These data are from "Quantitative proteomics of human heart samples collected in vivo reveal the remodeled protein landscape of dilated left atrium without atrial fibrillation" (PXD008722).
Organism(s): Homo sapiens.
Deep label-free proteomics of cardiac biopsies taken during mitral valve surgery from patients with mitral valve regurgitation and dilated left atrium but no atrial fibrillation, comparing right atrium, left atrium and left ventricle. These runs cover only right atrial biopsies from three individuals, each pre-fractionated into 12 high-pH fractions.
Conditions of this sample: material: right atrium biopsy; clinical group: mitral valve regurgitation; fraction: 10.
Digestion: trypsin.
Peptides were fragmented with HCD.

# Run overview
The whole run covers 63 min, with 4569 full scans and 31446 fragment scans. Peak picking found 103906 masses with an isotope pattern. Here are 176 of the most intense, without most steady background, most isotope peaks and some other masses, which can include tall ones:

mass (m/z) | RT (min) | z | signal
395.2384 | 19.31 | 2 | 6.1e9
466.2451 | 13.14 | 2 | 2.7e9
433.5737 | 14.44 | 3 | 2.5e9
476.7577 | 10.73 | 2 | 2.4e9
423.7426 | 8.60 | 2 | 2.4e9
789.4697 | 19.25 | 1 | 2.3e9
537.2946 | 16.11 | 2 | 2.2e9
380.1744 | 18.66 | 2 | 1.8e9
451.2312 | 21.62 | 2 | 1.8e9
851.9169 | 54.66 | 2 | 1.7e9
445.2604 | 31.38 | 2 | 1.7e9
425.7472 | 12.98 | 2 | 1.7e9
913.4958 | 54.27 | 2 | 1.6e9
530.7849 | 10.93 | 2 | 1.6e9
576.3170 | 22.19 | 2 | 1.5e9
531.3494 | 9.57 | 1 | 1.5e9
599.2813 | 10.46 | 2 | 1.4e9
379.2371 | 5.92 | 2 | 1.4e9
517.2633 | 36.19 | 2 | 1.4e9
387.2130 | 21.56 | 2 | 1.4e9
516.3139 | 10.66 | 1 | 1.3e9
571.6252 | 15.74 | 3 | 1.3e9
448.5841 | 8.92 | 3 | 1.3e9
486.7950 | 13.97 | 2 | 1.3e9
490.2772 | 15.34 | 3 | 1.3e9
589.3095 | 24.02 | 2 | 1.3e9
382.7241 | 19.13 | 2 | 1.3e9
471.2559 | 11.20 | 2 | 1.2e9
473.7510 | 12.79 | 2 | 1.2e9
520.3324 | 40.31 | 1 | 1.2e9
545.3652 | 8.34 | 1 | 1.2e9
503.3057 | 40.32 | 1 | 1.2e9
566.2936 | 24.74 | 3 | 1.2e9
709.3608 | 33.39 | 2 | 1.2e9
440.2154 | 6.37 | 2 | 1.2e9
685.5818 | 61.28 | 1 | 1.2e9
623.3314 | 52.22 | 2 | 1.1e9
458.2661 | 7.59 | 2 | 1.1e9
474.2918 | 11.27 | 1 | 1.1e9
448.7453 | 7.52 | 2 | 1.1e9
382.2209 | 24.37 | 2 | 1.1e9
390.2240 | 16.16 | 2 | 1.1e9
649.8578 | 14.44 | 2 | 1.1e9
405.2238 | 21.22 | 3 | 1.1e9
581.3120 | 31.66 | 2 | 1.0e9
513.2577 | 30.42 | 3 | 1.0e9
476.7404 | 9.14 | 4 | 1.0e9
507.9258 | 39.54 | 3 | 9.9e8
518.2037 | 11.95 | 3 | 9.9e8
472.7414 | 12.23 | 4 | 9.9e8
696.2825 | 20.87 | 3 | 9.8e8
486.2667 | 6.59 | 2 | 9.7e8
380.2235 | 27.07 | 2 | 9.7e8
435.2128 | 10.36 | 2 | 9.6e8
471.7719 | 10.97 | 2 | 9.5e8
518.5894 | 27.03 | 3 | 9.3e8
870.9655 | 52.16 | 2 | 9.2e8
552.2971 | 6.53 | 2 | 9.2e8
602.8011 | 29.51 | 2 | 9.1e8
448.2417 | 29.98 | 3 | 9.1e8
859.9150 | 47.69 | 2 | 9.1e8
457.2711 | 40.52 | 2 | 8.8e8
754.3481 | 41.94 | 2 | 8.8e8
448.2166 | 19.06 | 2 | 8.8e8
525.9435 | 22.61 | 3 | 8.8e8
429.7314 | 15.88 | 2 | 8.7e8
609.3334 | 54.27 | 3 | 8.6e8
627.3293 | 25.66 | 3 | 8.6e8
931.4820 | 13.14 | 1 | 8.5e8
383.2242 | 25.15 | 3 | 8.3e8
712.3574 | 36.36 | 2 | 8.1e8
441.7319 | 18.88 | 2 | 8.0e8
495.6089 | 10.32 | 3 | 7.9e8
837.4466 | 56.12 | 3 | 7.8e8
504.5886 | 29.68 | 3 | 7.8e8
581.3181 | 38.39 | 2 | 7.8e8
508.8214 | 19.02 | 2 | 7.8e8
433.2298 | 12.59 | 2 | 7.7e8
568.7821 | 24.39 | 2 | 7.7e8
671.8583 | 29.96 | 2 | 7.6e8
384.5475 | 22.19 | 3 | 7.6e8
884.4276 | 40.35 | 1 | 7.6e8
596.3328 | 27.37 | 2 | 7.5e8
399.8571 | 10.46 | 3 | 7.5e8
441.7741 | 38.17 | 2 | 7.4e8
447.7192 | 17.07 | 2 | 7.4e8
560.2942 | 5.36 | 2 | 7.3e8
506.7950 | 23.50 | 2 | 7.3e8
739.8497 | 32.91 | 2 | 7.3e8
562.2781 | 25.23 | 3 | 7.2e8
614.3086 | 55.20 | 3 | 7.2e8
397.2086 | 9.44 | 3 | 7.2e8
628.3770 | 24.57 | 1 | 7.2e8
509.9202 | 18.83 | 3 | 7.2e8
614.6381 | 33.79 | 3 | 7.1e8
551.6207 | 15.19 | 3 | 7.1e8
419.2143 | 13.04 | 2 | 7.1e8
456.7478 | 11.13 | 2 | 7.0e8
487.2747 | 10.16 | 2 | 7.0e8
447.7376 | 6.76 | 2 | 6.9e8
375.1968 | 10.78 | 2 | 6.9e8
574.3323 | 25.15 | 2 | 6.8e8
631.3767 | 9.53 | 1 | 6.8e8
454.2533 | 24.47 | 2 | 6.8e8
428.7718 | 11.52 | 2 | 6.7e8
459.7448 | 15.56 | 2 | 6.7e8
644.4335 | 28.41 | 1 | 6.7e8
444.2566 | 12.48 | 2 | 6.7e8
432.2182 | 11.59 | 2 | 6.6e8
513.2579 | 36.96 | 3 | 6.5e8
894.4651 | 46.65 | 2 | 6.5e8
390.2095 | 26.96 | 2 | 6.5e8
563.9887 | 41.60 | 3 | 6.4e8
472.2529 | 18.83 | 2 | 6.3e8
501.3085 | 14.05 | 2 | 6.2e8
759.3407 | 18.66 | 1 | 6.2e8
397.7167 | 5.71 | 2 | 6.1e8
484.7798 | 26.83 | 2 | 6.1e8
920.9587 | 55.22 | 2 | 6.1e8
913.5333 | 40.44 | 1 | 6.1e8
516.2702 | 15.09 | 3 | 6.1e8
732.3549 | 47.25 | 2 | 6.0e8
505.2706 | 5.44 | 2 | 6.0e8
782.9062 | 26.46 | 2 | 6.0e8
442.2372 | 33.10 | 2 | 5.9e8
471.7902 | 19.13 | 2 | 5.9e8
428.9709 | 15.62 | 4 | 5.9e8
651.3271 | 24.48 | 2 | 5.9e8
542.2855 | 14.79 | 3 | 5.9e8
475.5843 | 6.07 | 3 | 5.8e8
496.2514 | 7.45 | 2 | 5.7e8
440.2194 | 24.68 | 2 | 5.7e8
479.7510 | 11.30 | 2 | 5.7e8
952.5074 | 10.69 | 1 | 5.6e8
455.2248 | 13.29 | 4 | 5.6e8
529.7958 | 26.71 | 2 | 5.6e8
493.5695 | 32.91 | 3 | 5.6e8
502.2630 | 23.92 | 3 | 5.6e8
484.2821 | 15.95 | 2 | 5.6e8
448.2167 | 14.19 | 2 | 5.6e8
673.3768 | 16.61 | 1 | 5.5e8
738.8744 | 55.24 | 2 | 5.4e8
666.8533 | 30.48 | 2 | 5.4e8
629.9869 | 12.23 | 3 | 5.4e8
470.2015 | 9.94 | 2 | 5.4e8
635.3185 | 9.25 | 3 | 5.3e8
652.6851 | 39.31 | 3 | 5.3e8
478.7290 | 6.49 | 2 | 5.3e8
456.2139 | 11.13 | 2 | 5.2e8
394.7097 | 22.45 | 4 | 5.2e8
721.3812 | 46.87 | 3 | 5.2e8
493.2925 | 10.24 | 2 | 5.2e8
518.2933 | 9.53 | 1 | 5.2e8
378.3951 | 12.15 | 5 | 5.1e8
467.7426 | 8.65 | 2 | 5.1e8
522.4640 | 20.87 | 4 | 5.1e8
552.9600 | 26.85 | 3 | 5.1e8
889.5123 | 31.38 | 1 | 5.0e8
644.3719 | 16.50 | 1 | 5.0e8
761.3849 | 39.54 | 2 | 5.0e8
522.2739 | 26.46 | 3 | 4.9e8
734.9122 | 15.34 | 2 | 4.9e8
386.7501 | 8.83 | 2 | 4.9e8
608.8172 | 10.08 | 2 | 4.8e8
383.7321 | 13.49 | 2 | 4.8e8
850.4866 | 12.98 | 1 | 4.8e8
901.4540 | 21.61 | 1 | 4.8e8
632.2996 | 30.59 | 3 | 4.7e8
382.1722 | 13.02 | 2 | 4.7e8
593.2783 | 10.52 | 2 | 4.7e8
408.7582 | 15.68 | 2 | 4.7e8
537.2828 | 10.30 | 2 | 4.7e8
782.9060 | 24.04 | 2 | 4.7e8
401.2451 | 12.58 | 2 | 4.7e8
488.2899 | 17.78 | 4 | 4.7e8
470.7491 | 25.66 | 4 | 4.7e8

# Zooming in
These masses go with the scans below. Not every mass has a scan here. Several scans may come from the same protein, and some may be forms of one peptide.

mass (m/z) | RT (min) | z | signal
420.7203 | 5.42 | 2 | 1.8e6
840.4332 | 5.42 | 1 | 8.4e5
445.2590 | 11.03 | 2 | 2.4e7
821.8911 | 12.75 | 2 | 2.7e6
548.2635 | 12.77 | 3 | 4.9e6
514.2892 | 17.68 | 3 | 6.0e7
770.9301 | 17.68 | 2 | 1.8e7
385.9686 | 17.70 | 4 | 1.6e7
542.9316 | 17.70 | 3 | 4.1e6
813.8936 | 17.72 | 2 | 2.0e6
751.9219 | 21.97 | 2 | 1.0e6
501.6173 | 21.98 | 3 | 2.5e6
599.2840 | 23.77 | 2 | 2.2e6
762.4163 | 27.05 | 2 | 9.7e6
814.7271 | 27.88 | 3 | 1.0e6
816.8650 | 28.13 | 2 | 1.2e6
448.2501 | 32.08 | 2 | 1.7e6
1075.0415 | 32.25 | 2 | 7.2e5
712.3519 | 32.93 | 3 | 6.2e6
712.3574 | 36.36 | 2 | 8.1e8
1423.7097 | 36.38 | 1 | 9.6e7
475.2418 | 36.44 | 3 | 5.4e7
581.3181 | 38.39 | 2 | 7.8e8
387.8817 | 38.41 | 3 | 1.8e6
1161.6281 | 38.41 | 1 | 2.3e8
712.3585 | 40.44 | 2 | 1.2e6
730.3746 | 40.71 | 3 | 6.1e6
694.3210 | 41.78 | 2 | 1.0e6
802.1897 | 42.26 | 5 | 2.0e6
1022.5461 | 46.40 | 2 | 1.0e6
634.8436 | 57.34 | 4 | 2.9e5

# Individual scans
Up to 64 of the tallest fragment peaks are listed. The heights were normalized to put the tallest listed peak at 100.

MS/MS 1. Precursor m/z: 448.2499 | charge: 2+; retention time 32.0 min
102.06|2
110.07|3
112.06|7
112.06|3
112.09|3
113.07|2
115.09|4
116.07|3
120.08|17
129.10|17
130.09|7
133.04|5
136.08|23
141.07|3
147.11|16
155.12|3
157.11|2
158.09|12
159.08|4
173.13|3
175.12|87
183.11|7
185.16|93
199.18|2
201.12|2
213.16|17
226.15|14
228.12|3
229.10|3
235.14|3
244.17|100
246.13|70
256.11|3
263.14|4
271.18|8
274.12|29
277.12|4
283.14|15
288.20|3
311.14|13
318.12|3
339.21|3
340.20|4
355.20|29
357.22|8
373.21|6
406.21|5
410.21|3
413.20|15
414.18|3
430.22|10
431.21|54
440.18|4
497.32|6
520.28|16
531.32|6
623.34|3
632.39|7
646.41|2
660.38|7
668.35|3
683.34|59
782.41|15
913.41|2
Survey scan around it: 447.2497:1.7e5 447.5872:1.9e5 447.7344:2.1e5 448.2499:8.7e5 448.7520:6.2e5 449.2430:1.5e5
Sequences that fit: {"LVYFEPK": 0.99}
Explained peaks: y1 147.11, y2 244.17, y3 373.21, y4 520.28, y5 683.34, y6 782.41, b2 213.16, y1-18 129.10, y1-17 130.09, y2-18 226.15, y3-18 355.20, a2 185.16, int. VY-28 235.14, int. VY 263.14, int. FE 277.12, int. YF-28 283.14, int. YF 311.14, int. VYF 410.21, int. YFE 440.18, Imm-E 102.06, Imm-F 120.08, Imm-Y 136.08

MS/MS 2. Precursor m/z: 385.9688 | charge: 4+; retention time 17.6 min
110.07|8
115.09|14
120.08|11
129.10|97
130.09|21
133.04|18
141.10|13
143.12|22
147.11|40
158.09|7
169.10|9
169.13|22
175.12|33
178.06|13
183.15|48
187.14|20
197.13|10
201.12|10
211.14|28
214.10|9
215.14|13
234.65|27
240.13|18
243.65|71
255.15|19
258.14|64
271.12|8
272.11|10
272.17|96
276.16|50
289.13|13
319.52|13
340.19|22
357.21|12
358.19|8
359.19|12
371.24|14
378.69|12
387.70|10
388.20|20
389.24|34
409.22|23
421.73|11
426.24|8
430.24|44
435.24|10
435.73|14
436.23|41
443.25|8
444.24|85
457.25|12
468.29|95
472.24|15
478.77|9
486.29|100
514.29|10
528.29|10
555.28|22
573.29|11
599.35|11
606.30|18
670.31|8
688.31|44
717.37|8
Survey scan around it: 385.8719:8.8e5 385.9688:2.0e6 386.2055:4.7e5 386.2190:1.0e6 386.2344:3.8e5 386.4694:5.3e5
Sequences that fit: {"C[+57.0215]KVSNKGLPAPIEK": 0.99}
Explained peaks: y1 147.11, y2 276.16, y3 389.24, y4 486.29, y4^2 243.65, b2 289.13, b3 388.20, b6 717.37, b6^2 359.19, b7^2 387.70, b8^2 444.24, b10^2 528.29, y1-18 129.10, y1-17 130.09, y2-18 258.14, b2-18 271.12, b2-17 272.11, b7-18^2 378.69, b8-18^2 435.24, b8-17^2 435.73, a1 133.04, parent^3 514.29, int. PIE 340.19

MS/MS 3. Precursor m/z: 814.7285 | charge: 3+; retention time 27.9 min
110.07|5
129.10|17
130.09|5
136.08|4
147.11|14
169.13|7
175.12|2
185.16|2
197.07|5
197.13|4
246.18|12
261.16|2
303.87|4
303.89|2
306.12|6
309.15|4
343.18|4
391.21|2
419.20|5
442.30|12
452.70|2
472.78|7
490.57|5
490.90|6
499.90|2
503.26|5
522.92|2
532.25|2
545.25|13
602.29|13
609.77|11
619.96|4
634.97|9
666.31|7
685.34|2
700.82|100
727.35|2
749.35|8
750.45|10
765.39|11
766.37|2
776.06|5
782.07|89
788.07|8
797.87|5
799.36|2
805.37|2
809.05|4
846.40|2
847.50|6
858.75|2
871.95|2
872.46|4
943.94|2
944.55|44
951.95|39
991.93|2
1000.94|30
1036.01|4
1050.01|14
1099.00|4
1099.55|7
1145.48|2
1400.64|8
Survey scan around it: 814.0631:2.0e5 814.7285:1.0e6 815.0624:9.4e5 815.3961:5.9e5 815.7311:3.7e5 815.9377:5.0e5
Sequences that fit: {"AGTRTDSREDEIS[+79.9663]PPPPNPVVK": 0.99}
Explained peaks: y1 147.11, y2 246.18, y4 442.30, y7 750.45, y8 847.50, y9 944.55, y9^2 472.78, b6 602.29, b10^2 545.25, b11^2 609.77, b12^2 666.31, b18^2 1000.94, b20^2 1099.00, y1-18 129.10, y1-17 130.09, y16-98^2 871.95, b13-98 1400.64, b13-98^2 700.82, b14-98^2 749.35, b15-98^2 797.87, b16-98^2 846.40, b18-98^2 951.95, b18-18^2 991.93, b20-98^2 1050.01, b21-98^2 1099.55, parent-98^3 782.07, parent-17^3 809.05, int. PV-28 169.13, int. PV 197.13, int. PPN 309.15, int. PPPPN 503.26, y16-98^2 isotope 872.46

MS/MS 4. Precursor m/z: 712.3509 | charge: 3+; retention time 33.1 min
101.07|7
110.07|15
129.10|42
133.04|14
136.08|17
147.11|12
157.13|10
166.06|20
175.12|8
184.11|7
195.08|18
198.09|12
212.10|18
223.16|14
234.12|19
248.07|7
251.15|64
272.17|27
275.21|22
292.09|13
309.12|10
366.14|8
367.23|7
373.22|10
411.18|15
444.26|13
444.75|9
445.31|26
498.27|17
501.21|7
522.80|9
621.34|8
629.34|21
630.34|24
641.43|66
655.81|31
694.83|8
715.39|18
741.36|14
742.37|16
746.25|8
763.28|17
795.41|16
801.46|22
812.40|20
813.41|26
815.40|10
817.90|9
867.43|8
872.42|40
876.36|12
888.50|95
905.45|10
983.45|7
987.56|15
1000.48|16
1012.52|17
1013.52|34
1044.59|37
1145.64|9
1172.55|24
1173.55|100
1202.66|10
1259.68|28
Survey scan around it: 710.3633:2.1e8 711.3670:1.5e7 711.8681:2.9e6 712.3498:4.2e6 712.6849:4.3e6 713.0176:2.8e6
Sequences that fit: {"NPNGYC[+57.0215]GLGGTGVSC[+57.0215]PVGIKK": 0.99}
Explained peaks: y1 147.11, y2 275.21, y4 445.31, y6 641.43, y7 801.46, y8 888.50, y8^2 444.75, y9 987.56, y10 1044.59, y10^2 522.80, y11 1145.64, y12 1202.66, y13 1259.68, y13^2 630.34, y15^2 715.39, y16^2 795.41, y18^2 905.45, b2 212.10, b7 763.28, b8 876.36, y1-18 129.10, y13-18^2 621.34, b2-17 195.08, b3-17 309.12, b4-17 366.14, b7-17 746.25, a2 184.11, int. SC[+57.0215] 248.07, int. PVGI 367.23, Imm-C(cam) 133.04, Imm-Y 136.08
Probably mixed in: LHC[+57.0215]SIAGWPEPR (2+, m/z 711.85): y1 175.12, b2 251.15, y2 272.17, b3 411.18, y4 498.27, y6 741.36, y7 812.40, y9 1012.52, y10 1172.55

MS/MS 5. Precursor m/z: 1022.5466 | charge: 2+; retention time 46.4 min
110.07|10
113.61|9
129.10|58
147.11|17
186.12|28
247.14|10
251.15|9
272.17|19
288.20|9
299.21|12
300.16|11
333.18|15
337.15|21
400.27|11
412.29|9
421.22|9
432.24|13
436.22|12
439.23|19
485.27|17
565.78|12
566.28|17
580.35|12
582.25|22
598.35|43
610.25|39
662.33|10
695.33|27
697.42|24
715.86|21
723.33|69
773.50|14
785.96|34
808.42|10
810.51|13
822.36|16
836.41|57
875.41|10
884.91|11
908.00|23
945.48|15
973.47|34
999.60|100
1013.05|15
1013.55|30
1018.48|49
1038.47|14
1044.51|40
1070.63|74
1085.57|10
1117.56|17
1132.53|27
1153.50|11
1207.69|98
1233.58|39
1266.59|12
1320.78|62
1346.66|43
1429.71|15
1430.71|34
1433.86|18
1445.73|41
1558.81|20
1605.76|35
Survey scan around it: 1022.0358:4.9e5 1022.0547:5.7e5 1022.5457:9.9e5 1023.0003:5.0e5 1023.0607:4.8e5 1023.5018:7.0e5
Sequences that fit: {"ADLGKIVLTNPVC[+57.0215]TEVGEK picked at isotope +1": 0.99}
Explained peaks: y1 147.11, y3 333.18, y4 432.24, y6 662.33, y7 822.36, y9 1018.48, y10 1132.53, y11 1233.58, y12 1346.66, y13 1445.73, y14 1558.81, b3 300.16, b5 485.27, b6 598.35, b7 697.42, b8 810.51, y1-18 129.10, b6-18 580.35, int. LGK 299.21, int. LGKI 412.29

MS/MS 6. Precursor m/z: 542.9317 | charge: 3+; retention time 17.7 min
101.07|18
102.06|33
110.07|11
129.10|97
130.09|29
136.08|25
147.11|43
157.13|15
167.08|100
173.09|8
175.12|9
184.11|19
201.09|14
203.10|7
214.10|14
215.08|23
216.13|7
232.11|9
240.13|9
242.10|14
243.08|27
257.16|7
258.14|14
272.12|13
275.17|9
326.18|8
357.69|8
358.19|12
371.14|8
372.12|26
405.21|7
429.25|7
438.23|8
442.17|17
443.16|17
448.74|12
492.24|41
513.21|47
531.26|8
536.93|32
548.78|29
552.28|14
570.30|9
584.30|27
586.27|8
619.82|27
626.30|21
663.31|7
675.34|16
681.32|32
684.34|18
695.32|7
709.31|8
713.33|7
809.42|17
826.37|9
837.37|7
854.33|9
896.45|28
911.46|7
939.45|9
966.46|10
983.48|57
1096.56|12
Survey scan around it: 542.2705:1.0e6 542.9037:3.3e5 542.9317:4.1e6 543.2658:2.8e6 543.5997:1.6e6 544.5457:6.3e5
Sequences that fit: {"QMEAALSSKENYQK": 0.99}
Explained peaks: y1 147.11, y2 275.17, y3 438.23, y4 552.28, y5 681.32, y6 809.42, y6^2 405.21, y7 896.45, y8 983.48, y8^2 492.24, y9 1096.56, y9^2 548.78, y10^2 584.30, y11^2 619.82, y12^2 684.34, y1-18 129.10, y1-17 130.09, y2-18 257.16, y2-17 258.14, y5-18 663.31, y8-17 966.46, y12-18^2 675.34, b2-18 242.10, b2-17 243.08, b3-18 371.14, b3-17 372.12, b4-18 442.17, b4-17 443.16, b5-18 513.21, b6-18 626.30, b7-18 713.33, b11-18^2 586.27, a1 101.07, a2 232.11, parent-18^3 536.93, int. EA-28 173.09, int. EA 201.09, int. SK 216.13, int. EAA 272.12, Imm-E 102.06, Imm-Y 136.08

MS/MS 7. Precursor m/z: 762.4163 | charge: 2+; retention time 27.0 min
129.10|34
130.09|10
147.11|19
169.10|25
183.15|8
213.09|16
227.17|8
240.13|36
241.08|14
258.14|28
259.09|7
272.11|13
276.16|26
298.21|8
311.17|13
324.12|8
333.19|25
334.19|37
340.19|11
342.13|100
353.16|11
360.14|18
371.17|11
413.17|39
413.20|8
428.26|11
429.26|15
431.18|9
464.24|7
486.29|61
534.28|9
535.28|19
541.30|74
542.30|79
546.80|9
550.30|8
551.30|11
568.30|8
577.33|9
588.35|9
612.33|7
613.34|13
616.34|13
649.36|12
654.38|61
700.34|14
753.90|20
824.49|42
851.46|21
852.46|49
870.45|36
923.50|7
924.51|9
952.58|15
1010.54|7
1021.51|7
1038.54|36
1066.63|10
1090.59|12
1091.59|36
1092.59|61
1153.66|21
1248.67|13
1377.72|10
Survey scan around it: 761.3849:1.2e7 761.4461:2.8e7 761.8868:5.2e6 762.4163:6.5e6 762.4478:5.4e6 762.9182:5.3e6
Against scan 2, the neutral mass is about 17.03 Da lighter. The peaks in common include scan 2's y1, y2 and y4. Shifted by that mass: that scan's b2 to 272.11, b3 to 371.17, b6 to 700.34.
Sequences that fit: {"C[+39.9949]KVSNKGLPAPIEK": 0.75}
Explained peaks: y1 147.11, y2 276.16, y4 486.29, y6 654.38, y8 824.49, y9 952.58, y10 1066.63, y11 1153.66, y11^2 577.33, b2 272.11, b3 371.17, b6 700.34, b8 870.45, b10 1038.54, b11^2 568.30, b12 1248.67, b13 1377.72, y1-18 129.10, y1-17 130.09, y2-18 258.14, b3-18 353.16, b10-17 1021.51, a10 1010.54, parent-17^2 753.90, int. PIE 340.19

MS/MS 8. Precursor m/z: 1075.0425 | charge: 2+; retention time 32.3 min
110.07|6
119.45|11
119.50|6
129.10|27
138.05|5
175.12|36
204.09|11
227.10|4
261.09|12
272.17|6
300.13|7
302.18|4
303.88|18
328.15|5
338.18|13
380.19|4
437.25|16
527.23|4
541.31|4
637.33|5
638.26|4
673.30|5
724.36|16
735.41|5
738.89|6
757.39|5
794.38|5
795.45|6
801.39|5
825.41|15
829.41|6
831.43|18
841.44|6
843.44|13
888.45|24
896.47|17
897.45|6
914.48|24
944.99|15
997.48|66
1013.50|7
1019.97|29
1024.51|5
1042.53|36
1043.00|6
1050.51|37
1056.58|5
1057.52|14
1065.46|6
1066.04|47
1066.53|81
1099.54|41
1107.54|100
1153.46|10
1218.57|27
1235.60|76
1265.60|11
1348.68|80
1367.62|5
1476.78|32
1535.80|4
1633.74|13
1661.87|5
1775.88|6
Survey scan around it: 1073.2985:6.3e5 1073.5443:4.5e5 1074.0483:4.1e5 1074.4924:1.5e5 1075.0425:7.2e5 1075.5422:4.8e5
Sequences that fit: {"EMLNGQKLQGPQTSAEVYR": 0.99}
Explained peaks: y1 175.12, y2 338.18, y3 437.25, y5 637.33, y6 724.36, y7 825.41, y9 1050.51, y10 1107.54, y11 1235.60, y12 1348.68, y13 1476.78, y13^2 738.89, y15 1661.87, y15^2 831.43, y16 1775.88, y16^2 888.45, y17^2 944.99, b2 261.09, b6 673.30, b7 801.39, b8 914.48, b9 1042.53, y11-17 1218.57, b5-18 527.23, b8-18 896.47, b8-17 897.45, parent-18^2 1066.04, parent-17^2 1066.53, int. NGQ 300.13

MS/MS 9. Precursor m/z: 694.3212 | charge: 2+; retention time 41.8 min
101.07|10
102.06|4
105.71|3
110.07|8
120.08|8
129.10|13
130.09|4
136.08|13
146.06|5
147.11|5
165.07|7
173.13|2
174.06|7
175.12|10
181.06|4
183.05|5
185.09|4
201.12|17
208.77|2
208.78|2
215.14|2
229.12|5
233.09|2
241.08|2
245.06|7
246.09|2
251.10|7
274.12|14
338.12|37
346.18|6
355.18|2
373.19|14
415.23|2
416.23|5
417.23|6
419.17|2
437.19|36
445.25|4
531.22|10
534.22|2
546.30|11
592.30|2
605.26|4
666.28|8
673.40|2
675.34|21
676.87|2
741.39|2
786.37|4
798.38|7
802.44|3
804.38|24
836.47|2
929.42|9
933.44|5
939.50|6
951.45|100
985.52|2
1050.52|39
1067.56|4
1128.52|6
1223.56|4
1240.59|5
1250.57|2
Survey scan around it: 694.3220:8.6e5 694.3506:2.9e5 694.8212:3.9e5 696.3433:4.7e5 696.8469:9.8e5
Sequences that fit: {"M[+15.9949]W[+3.9949]VFEETVNGR": 0.90}
Explained peaks: y1 175.12, y3 346.18, y4 445.25, y5 546.30, y6 675.34, y7 804.38, y8 951.45, y9 1050.52, y10 1240.59, b2 338.12, b3 437.19, y7-18 786.37, y8-18 933.44, y10-17 1223.56, b2-64 274.12, b3-64 373.19, b3-18 419.17, int. TV-28 173.13, int. TV 201.12, Imm-E 102.06, Imm-F 120.08

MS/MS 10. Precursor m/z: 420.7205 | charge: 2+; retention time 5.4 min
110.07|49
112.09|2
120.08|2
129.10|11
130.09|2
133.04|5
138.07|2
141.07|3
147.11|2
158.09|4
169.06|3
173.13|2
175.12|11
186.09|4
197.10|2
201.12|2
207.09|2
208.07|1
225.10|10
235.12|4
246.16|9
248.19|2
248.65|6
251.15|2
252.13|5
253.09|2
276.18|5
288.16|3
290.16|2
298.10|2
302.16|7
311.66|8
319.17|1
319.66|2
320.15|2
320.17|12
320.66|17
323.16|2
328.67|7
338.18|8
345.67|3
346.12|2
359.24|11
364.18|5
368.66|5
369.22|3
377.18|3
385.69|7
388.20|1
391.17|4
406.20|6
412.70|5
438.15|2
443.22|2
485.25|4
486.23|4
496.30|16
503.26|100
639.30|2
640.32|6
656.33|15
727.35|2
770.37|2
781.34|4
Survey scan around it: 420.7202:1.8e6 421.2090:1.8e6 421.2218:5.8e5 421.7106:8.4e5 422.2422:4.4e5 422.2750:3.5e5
Sequences that fit: {"LSHPSSGR": 0.99}
Explained peaks: y1 175.12, y3 319.17, y4 406.20, y5 503.26, y5^2 252.13, y6 640.32, y6^2 320.66, y7 727.35, y7^2 364.18, b2 201.12, b3 338.18, y1-17 158.09, y4-18 388.20, y5-18 485.25, y5-17 486.23, y6-18^2 311.66, b3-18 320.17, a2 173.13, int. SH-28 197.10, int. SH-18 207.09, int. SH 225.10, int. HP 235.12, Imm-H 110.07, Imm-R-17 112.09

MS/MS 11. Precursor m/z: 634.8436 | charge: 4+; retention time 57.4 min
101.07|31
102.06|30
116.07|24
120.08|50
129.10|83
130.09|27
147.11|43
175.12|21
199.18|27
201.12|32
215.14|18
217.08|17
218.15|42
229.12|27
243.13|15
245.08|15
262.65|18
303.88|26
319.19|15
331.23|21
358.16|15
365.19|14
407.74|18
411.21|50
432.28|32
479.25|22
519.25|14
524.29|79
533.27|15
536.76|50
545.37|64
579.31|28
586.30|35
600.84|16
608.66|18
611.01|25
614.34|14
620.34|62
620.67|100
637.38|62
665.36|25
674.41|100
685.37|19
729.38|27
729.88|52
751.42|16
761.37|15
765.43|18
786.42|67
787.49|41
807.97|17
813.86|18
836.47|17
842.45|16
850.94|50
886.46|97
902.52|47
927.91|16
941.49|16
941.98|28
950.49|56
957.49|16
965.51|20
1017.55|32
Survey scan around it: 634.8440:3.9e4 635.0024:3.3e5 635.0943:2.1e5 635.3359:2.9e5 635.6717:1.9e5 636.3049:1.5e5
Sequences that fit: no confident match

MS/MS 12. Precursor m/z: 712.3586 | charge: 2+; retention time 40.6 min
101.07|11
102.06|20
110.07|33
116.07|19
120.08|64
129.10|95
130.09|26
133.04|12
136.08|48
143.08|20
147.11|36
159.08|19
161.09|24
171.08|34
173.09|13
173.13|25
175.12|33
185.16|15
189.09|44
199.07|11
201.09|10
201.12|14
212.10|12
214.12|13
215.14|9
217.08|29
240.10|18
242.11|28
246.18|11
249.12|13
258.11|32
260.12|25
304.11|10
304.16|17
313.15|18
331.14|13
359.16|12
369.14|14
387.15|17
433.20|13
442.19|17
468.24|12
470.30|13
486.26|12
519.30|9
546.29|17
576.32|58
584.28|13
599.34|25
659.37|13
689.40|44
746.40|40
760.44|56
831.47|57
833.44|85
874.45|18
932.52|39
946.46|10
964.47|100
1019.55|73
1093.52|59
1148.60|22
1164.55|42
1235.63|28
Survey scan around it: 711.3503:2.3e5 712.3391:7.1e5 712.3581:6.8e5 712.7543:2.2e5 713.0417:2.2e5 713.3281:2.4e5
Sequences that fit: {"STSESTAALGC[+57.0215]LVK": 0.99}
Explained peaks: y1 147.11, y2 246.18, y4 519.30, y5 576.32, y6 689.40, y7 760.44, y8 831.47, y9 932.52, y10 1019.55, y11 1148.60, y12 1235.63, b2 189.09, y1-18 129.10, y1-17 130.09, b2-18 171.08, b3-18 258.11, b4-18 387.15, a2 161.09, int. SES 304.11, int. LGC[+57.0215] 331.14, Imm-E 102.06, Imm-C(cam) 133.04
Probably mixed in: TGTAEMSSILEER (2+, m/z 712.34): b2 159.08, y1 175.12, b3 260.12, y2 304.16, y3 433.20, y4 546.29, y5 659.37, y6 746.40, y7 833.44, y8 964.47, y9 1093.52, y10 1164.55

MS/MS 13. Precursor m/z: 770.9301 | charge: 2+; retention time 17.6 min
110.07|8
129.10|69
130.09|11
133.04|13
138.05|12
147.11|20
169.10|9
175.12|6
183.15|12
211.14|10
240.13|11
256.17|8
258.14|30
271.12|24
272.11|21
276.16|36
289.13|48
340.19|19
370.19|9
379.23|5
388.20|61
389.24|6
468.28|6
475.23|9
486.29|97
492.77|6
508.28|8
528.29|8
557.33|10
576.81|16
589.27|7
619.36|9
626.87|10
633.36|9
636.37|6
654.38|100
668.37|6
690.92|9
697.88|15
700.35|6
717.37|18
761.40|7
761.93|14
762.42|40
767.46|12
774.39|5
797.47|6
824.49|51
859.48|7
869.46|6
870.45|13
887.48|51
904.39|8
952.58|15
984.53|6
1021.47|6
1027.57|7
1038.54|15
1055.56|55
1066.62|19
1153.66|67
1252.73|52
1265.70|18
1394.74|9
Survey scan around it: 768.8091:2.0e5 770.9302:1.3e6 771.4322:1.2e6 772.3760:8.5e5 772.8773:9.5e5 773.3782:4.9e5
The same neutral mass as scan 2, at another charge and at about the same time. Recurring here: scan 2's b2, b3, b6, b10^2, y1, y2, y3 and y4.
Sequences that fit: {"C[+57.0215]KVSNKGLPAPIEK": 0.99}
Explained peaks: y1 147.11, y2 276.16, y3 389.24, y4 486.29, y5 557.33, y6 654.38, y7 767.46, y8 824.49, y9 952.58, y10 1066.62, y11 1153.66, y12 1252.73, y12^2 626.87, y13^2 690.92, b2 289.13, b3 388.20, b4 475.23, b5 589.27, b6 717.37, b7 774.39, b8 887.48, b9 984.53, b9^2 492.77, b10 1055.56, b10^2 528.29, b11^2 576.81, b12 1265.70, b12^2 633.36, b13 1394.74, b13^2 697.88, y1-18 129.10, y1-17 130.09, y2-18 258.14, y4-18 468.28, y6-18 636.37, b2-18 271.12, b2-17 272.11, b3-18 370.19, b6-17 700.35, b8-18 869.46, b8-17 870.45, b10-17 1038.54, a1 133.04, a8 859.48, a10 1027.57, parent-18^2 761.93, parent-17^2 762.42, int. PA 169.10, int. LP-28 183.15, int. LP 211.14, int. PIE 340.19, int. LPAP 379.23, int. PAPIE 508.28

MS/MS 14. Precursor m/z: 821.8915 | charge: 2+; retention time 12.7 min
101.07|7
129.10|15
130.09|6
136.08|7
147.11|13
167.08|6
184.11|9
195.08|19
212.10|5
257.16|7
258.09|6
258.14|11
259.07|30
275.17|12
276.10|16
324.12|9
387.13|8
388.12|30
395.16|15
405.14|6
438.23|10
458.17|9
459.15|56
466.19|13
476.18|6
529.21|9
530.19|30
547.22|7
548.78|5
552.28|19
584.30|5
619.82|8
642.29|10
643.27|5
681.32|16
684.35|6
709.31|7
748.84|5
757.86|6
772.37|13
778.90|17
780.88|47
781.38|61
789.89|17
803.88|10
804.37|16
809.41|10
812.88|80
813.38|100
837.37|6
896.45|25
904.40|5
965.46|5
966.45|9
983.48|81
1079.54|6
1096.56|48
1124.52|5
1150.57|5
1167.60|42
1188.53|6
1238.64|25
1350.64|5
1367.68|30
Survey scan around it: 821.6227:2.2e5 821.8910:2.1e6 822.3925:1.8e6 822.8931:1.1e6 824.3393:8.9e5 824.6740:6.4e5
Against scan 6, this peptide measures about 16.00 Da heavier. Shared peaks include scan 6's y6, y7, y8, y9, y9^2, y10^2, y11^2 and y12^2.
Sequences that fit: {"QM[+15.9949]EAALSSKENYQK": 0.99}
Explained peaks: y1 147.11, y2 275.17, y3 438.23, y4 552.28, y5 681.32, y6 809.41, y7 896.45, y8 983.48, y9 1096.56, y9^2 548.78, y10 1167.60, y10^2 584.30, y11 1238.64, y11^2 619.82, y12 1367.68, y12^2 684.35, y13^2 757.86, b2 276.10, b3 405.14, b4 476.18, b5 547.22, b13^2 748.84, y1-18 129.10, y1-17 130.09, y2-18 257.16, y2-17 258.14, y8-18 965.46, y8-17 966.45, y9-17 1079.54, y10-17 1150.57, b2-64 212.10, b2-18 258.09, b2-17 259.07, b3-18 387.13, b3-17 388.12, b4-18 458.17, b4-17 459.15, b5-18 529.21, b5-17 530.19, b6-18 642.29, b6-17 643.27, b11-17 1188.53, a1 101.07, parent-64^2 789.89, parent-18^2 812.88, parent-17^2 813.38, Imm-Y 136.08

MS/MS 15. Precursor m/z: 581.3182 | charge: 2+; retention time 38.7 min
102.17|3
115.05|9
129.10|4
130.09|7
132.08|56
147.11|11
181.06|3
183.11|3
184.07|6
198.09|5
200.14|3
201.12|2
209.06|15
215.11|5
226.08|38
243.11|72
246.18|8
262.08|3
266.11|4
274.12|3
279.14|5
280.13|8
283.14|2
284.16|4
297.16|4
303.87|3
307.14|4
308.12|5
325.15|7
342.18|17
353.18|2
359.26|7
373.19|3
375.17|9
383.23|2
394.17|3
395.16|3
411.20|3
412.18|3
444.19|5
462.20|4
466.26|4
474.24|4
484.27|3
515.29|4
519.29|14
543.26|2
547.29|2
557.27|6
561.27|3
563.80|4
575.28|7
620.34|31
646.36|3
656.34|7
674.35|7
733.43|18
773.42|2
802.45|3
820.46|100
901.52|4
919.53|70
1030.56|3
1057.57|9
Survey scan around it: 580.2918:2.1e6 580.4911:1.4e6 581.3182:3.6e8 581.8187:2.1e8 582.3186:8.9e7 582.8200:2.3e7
Sequences that fit: {"NQVSLTC[+57.0215]LVK": 0.99}
Explained peaks: y1 147.11, y2 246.18, y3 359.26, y4 519.29, y5 620.34, y6 733.43, y7 820.46, y8 919.53, b2 243.11, b3 342.18, y1-18 129.10, y1-17 130.09, y7-18 802.45, y8-18 901.52, y9-17 1030.56, y9-18^2 515.29, b2-17 226.08, b3-17 325.15, b4-18 411.20, b4-17 412.18, a2 215.11, int. SL-18 183.11, int. SL 201.12, int. TC[+57.0215] 262.08, int. C[+57.0215]L 274.12, int. C[+57.0215]LV 373.19, int. LTC[+57.0215] 375.17, int. SLTC[+57.0215] 462.20, int. TC[+57.0215]LV 474.24

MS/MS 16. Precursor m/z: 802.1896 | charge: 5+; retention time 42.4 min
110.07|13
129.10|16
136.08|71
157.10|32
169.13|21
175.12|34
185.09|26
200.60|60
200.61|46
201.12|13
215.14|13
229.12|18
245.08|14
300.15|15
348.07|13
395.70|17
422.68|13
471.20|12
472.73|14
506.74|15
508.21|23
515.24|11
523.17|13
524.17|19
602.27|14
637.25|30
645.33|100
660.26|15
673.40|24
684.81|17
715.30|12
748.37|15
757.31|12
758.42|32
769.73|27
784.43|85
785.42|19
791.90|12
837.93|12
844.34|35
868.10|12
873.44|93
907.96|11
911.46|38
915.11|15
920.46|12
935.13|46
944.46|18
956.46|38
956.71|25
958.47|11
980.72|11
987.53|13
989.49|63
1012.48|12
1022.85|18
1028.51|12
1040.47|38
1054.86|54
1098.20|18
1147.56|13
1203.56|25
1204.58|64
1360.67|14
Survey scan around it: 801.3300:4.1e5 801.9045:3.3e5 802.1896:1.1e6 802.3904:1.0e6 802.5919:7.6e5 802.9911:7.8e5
Sequences that fit: {"SPTEYHEPVYANPFYRPTTPQRETVTPGPNFQER picked at isotope +1": 0.75, "SPTEYHEPVYANPFYRPTTPQ[+0.9840]RETVTPGPNFQER": 0.10}
Explained peaks for the leading candidate: y1 175.12, y6^2 395.70, y8 944.46, y8^2 472.73, y22^3 873.44, y23^3 911.46, y24^3 935.13, y25^3 989.49, y27^3 1054.86, b2 185.09, b6 715.30, b7 844.34, b7^2 422.68, b8^2 471.20, b9 1040.47, b10^2 602.27, a2 157.10, int. PTT 300.15, int. PTEYHE 757.31, Imm-H 110.07, Imm-Y 136.08

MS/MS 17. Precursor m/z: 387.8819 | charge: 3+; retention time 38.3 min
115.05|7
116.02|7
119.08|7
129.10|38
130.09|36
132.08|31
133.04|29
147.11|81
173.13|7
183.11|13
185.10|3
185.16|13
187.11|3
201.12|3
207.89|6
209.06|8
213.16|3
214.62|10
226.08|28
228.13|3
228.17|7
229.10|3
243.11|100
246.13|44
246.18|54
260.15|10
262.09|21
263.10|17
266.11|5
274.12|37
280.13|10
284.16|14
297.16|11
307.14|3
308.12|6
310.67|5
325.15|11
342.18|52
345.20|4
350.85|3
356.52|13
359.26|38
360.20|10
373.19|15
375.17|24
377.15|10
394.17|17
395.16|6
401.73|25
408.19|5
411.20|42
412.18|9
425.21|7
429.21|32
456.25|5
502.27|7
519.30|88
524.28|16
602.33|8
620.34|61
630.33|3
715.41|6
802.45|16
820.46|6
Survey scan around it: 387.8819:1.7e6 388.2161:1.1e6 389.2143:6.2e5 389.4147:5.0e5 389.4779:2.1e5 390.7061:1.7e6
Same neutral mass as scan 15, in a different charge state and at about the same time. The peaks in common include that scan's b2, b3, y1, y2, y3, y4, y5 and y7.
Sequences that fit: {"NQVSLTC[+57.0215]LVK": 0.99}
Explained peaks: y1 147.11, y2 246.18, y3 359.26, y4 519.30, y4^2 260.15, y5 620.34, y5^2 310.67, y7 820.46, b2 243.11, b3 342.18, b4 429.21, y1-18 129.10, y1-17 130.09, y2-18 228.17, y4-17 502.27, y5-18 602.33, y6-18 715.41, y7-18 802.45, y7-18^2 401.73, b2-17 226.08, b3-17 325.15, b4-18 411.20, b4-17 412.18, b5-18 524.28, int. SL-28 173.13, int. SL-18 183.11, int. LV-28 185.16, int. VS 187.11, int. SL 201.12, int. LV 213.16, int. QV 228.13, int. C[+57.0215]L-28 246.13, int. TC[+57.0215] 262.09, int. C[+57.0215]L 274.12, int. C[+57.0215]LV 373.19, int. LTC[+57.0215] 375.17, Imm-C(cam) 133.04

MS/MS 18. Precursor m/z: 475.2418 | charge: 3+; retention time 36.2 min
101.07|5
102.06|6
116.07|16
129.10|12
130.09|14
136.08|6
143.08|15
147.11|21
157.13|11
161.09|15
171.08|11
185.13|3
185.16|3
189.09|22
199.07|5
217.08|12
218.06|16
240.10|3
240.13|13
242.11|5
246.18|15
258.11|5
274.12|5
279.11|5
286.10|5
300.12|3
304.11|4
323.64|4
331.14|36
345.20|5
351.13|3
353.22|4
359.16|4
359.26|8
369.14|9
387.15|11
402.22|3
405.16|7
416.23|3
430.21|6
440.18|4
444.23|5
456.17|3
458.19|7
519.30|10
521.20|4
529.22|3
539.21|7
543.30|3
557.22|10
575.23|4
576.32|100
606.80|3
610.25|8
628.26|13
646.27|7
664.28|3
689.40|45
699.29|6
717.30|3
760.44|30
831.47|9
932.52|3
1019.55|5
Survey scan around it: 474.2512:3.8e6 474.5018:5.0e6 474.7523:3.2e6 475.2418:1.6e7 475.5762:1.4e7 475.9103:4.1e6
Same neutral mass as scan 12, at another charge, but 4 min earlier. Recurring here: scan 12's y2, y4, y5, y6, y7, y8, y9 and y10.
Sequences that fit: {"STSESTAALGC[+57.0215]LVK": 0.99}
Explained peaks: y1 147.11, y2 246.18, y3 359.26, y4 519.30, y5 576.32, y6 689.40, y6^2 345.20, y7 760.44, y8 831.47, y9 932.52, y10 1019.55, b2 189.09, b4 405.16, b7 664.28, y1-18 129.10, y1-17 130.09, b2-18 171.08, b3-18 258.11, b4-18 387.15, b6-18 575.23, b7-18 646.27, b8-18 717.30, a2 161.09, int. AA 143.08, int. AL-28 157.13, int. AL 185.13, int. SE-18 199.07, int. SE 217.08, int. GC[+57.0215] 218.06, int. C[+57.0215]L 274.12, int. SES-18 286.10, int. SES 304.11, int. LGC[+57.0215] 331.14, int. GC[+57.0215]LV 430.21, int. LGC[+57.0215]L 444.23, Imm-E 102.06

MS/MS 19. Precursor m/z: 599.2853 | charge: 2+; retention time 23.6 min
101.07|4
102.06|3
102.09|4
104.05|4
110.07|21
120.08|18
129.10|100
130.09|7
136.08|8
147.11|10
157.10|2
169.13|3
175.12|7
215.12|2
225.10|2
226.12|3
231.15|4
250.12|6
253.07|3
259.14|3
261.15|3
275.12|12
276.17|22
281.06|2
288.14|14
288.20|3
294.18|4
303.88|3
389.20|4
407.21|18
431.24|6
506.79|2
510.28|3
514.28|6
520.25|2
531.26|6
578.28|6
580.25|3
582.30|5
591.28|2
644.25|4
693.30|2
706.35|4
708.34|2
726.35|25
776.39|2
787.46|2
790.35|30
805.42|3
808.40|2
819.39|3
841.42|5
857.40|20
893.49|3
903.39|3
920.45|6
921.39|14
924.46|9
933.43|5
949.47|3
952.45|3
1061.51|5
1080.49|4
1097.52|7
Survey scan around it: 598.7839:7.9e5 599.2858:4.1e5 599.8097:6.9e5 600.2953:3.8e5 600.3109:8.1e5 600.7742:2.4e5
Sequences that fit: {"NYDVTIQGC[+57.0215]K": 0.75}
Explained peaks: y1 147.11, y7 805.42, y8 920.45, b6 706.35, y1-18 129.10, y1-17 130.09, a2 250.12, Imm-Q 101.07, Imm-Y 136.08

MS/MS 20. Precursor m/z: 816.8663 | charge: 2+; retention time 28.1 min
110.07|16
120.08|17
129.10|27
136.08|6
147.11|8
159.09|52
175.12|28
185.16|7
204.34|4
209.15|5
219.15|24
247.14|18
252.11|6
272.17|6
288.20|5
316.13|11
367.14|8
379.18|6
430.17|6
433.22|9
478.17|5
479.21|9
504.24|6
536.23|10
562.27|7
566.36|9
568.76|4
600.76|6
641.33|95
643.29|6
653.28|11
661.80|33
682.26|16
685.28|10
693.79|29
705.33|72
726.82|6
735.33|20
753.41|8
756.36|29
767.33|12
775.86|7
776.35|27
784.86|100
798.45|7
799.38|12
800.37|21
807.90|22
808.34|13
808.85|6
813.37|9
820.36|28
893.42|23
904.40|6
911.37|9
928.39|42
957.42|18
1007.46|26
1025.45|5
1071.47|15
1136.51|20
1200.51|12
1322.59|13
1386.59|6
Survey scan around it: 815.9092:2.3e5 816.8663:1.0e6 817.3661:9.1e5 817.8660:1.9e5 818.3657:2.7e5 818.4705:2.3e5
Sequences that fit: {"VFWENHDPTQGM[+15.9949]R": 0.99}
Explained peaks: y1 175.12, y3 379.18, y6 705.33, y7 820.36, y8 957.42, y8^2 479.21, y9 1071.47, y9^2 536.23, y10 1200.51, y10^2 600.76, y11 1386.59, y11^2 693.79, y12^2 767.33, b2 247.14, b3 433.22, b4 562.27, b6 813.37, b7 928.39, b8 1025.45, y6-64 641.33, y7-64 756.36, y8-64 893.42, y9-64 1007.46, y9-64^2 504.24, y10-64 1136.51, y10-64^2 568.76, y11-64 1322.59, y11-64^2 661.80, y11-17^2 685.28, y12-64^2 735.33, b7-17 911.37, a2 219.15, parent-64^2 784.86, int. NH 252.11, int. WE 316.13, int. NHD 367.14, int. WEN 430.17, Imm-H 110.07, Imm-F 120.08, Imm-W 159.09

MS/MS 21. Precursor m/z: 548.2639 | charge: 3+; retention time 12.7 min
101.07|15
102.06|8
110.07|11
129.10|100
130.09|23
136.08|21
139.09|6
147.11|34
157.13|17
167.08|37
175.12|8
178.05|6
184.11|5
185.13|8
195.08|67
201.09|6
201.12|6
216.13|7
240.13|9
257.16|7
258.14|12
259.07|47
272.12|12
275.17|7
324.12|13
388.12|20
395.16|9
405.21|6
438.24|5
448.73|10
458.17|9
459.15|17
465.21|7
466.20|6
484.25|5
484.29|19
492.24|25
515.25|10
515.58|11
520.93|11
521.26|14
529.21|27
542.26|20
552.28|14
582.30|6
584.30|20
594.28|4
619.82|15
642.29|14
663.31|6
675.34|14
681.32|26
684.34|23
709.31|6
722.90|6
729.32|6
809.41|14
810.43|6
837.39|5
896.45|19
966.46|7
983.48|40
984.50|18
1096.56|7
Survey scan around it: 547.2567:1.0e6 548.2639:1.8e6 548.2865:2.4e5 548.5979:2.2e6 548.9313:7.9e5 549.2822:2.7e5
The same neutral mass as scan 14, at another charge and at about the same time. Recurring here: scan 14's y5, y6, y7, y8, y9, y10^2, y11^2 and y12^2.
Sequences that fit: {"QM[+15.9949]EAALSSKENYQK": 0.99}
Explained peaks: y1 147.11, y2 275.17, y3 438.24, y4 552.28, y5 681.32, y6 809.41, y6^2 405.21, y7 896.45, y7^2 448.73, y8 983.48, y8^2 492.24, y9 1096.56, y10^2 584.30, y11^2 619.82, y12^2 684.34, y1-18 129.10, y1-17 130.09, y2-18 257.16, y2-17 258.14, y5-18 663.31, y8-17 966.46, y12-18^2 675.34, b2-17 259.07, b3-17 388.12, b4-18 458.17, b4-17 459.15, b5-18 529.21, b6-18 642.29, b7-18 729.32, a1 101.07, parent-18^3 542.26, int. AL-28 157.13, int. AL 185.13, int. EA 201.09, int. LS 201.12, int. SK 216.13, int. EAA 272.12, Imm-E 102.06, Imm-Y 136.08

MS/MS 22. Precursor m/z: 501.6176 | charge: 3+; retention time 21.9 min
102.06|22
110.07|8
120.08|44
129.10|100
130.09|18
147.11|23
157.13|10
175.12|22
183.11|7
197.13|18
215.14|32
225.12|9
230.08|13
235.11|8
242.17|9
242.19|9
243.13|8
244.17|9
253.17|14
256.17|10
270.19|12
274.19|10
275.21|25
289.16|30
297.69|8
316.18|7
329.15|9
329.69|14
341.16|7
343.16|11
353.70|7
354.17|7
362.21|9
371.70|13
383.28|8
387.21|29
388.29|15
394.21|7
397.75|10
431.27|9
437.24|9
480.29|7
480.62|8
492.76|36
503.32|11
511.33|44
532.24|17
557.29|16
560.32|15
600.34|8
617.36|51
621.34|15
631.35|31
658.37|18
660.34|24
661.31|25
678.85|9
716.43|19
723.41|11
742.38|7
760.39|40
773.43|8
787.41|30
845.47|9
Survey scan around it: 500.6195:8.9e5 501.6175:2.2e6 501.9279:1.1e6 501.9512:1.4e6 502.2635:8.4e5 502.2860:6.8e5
Sequences that fit: {"LRLQM[+15.9949]EVNDIKK": 0.99}
Explained peaks: y1 147.11, y2 275.21, y3 388.29, y4 503.32, y5 617.36, y6 716.43, y7 845.47, b2 270.19, b3 383.28, b4 511.33, b4^2 256.17, b5 658.37, b5^2 329.69, b6 787.41, b6^2 394.21, y1-18 129.10, y1-17 130.09, y5-17 600.34, b2-17 253.17, b6-64 723.41, parent-64^3 480.29, int. VND 329.15, int. EVN 343.16, Imm-E 102.06, parent-64^3 isotope 480.62

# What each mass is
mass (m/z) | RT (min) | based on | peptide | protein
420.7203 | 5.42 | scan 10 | LSHPSSGR | ALPK3
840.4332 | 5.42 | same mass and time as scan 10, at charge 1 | LSHPSSGR | ALPK3
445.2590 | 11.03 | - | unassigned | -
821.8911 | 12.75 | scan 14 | QM[+15.9949]EAALSSKENYQK | MSRA
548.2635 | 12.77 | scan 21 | QM[+15.9949]EAALSSKENYQK | MSRA
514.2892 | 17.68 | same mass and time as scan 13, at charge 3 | C[+57.0215]KVSNKGLPAPIEK | IGHG2
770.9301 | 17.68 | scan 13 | C[+57.0215]KVSNKGLPAPIEK | IGHG2
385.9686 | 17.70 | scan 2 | C[+57.0215]KVSNKGLPAPIEK | IGHG2
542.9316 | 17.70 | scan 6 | QMEAALSSKENYQK | MSRA
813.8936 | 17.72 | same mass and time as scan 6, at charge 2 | QMEAALSSKENYQK | MSRA
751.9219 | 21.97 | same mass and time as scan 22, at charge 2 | LRLQM[+15.9949]EVNDIKK | SH3KBP1
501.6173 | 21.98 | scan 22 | LRLQM[+15.9949]EVNDIKK | SH3KBP1
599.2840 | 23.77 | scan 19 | NYDVTIQGC[+57.0215]K (uncertain) | ALPK3, if the peptide is right
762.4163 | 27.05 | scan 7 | C[+39.9949]KVSNKGLPAPIEK (uncertain) | IGHG2, if the peptide is right
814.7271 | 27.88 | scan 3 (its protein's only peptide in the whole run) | AGTRTDSREDEIS[+79.9663]PPPPNPVVK | PRKAR1A (rests on one peptide)
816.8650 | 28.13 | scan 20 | VFWENHDPTQGM[+15.9949]R | MSRA
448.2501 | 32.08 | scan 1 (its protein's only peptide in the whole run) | LVYFEPK | PANK1 (or a close relative) (rests on one peptide)
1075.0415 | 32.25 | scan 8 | EMLNGQKLQGPQTSAEVYR | GPD1L
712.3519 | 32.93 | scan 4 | NPNGYC[+57.0215]GLGGTGVSC[+57.0215]PVGIKK | MSRA
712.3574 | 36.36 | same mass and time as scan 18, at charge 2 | STSESTAALGC[+57.0215]LVK | IGHG2 (or a close relative)
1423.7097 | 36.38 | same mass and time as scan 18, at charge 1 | STSESTAALGC[+57.0215]LVK | IGHG2 (or a close relative)
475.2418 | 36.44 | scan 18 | STSESTAALGC[+57.0215]LVK | IGHG2 (or a close relative)
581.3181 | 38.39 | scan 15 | NQVSLTC[+57.0215]LVK | IGHG2 (or a close relative)
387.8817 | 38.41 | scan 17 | NQVSLTC[+57.0215]LVK | IGHG2 (or a close relative)
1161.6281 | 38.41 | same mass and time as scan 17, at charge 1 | NQVSLTC[+57.0215]LVK | IGHG2 (or a close relative)
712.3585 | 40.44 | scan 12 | STSESTAALGC[+57.0215]LVK | IGHG2 (or a close relative)
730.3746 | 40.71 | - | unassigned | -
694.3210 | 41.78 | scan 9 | M[+15.9949]W[+3.9949]VFEETVNGR | GPD1L
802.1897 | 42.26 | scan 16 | SPTEYHEPVYANPFYRPTTPQRETVTPGPNFQER picked at isotope +1 (uncertain) | PALMD
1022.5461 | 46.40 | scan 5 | ADLGKIVLTNPVC[+57.0215]TEVGEK picked at isotope +1 | EIF2S3 (or a close relative)
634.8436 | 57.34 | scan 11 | unassigned | -

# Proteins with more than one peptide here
- Scans 2, 12, 13, 15, 17 and 18: 3 peptides of Immunoglobulin heavy constant gamma 2 (IGHG2, P01859). These scans cover residues 17-30, 200-213 and 240-249 of its 395 residues. 2 of the peptides could also come from a close relative. Scan 7 may belong here too.
- Scans 4, 6, 14, 20 and 21: 3 peptides of Mitochondrial peptide methionine sulfoxide reductase (MSRA, Q9UJ68). These scans cover residues 136-148, 168-181 and 215-235 of its 235 residues.
- Scans 8 and 9: 2 peptides of Glycerol-3-phosphate dehydrogenase 1-like protein (GPD1L, Q8N335). These scans cover residues 40-50 and 292-310 of its 351 residues.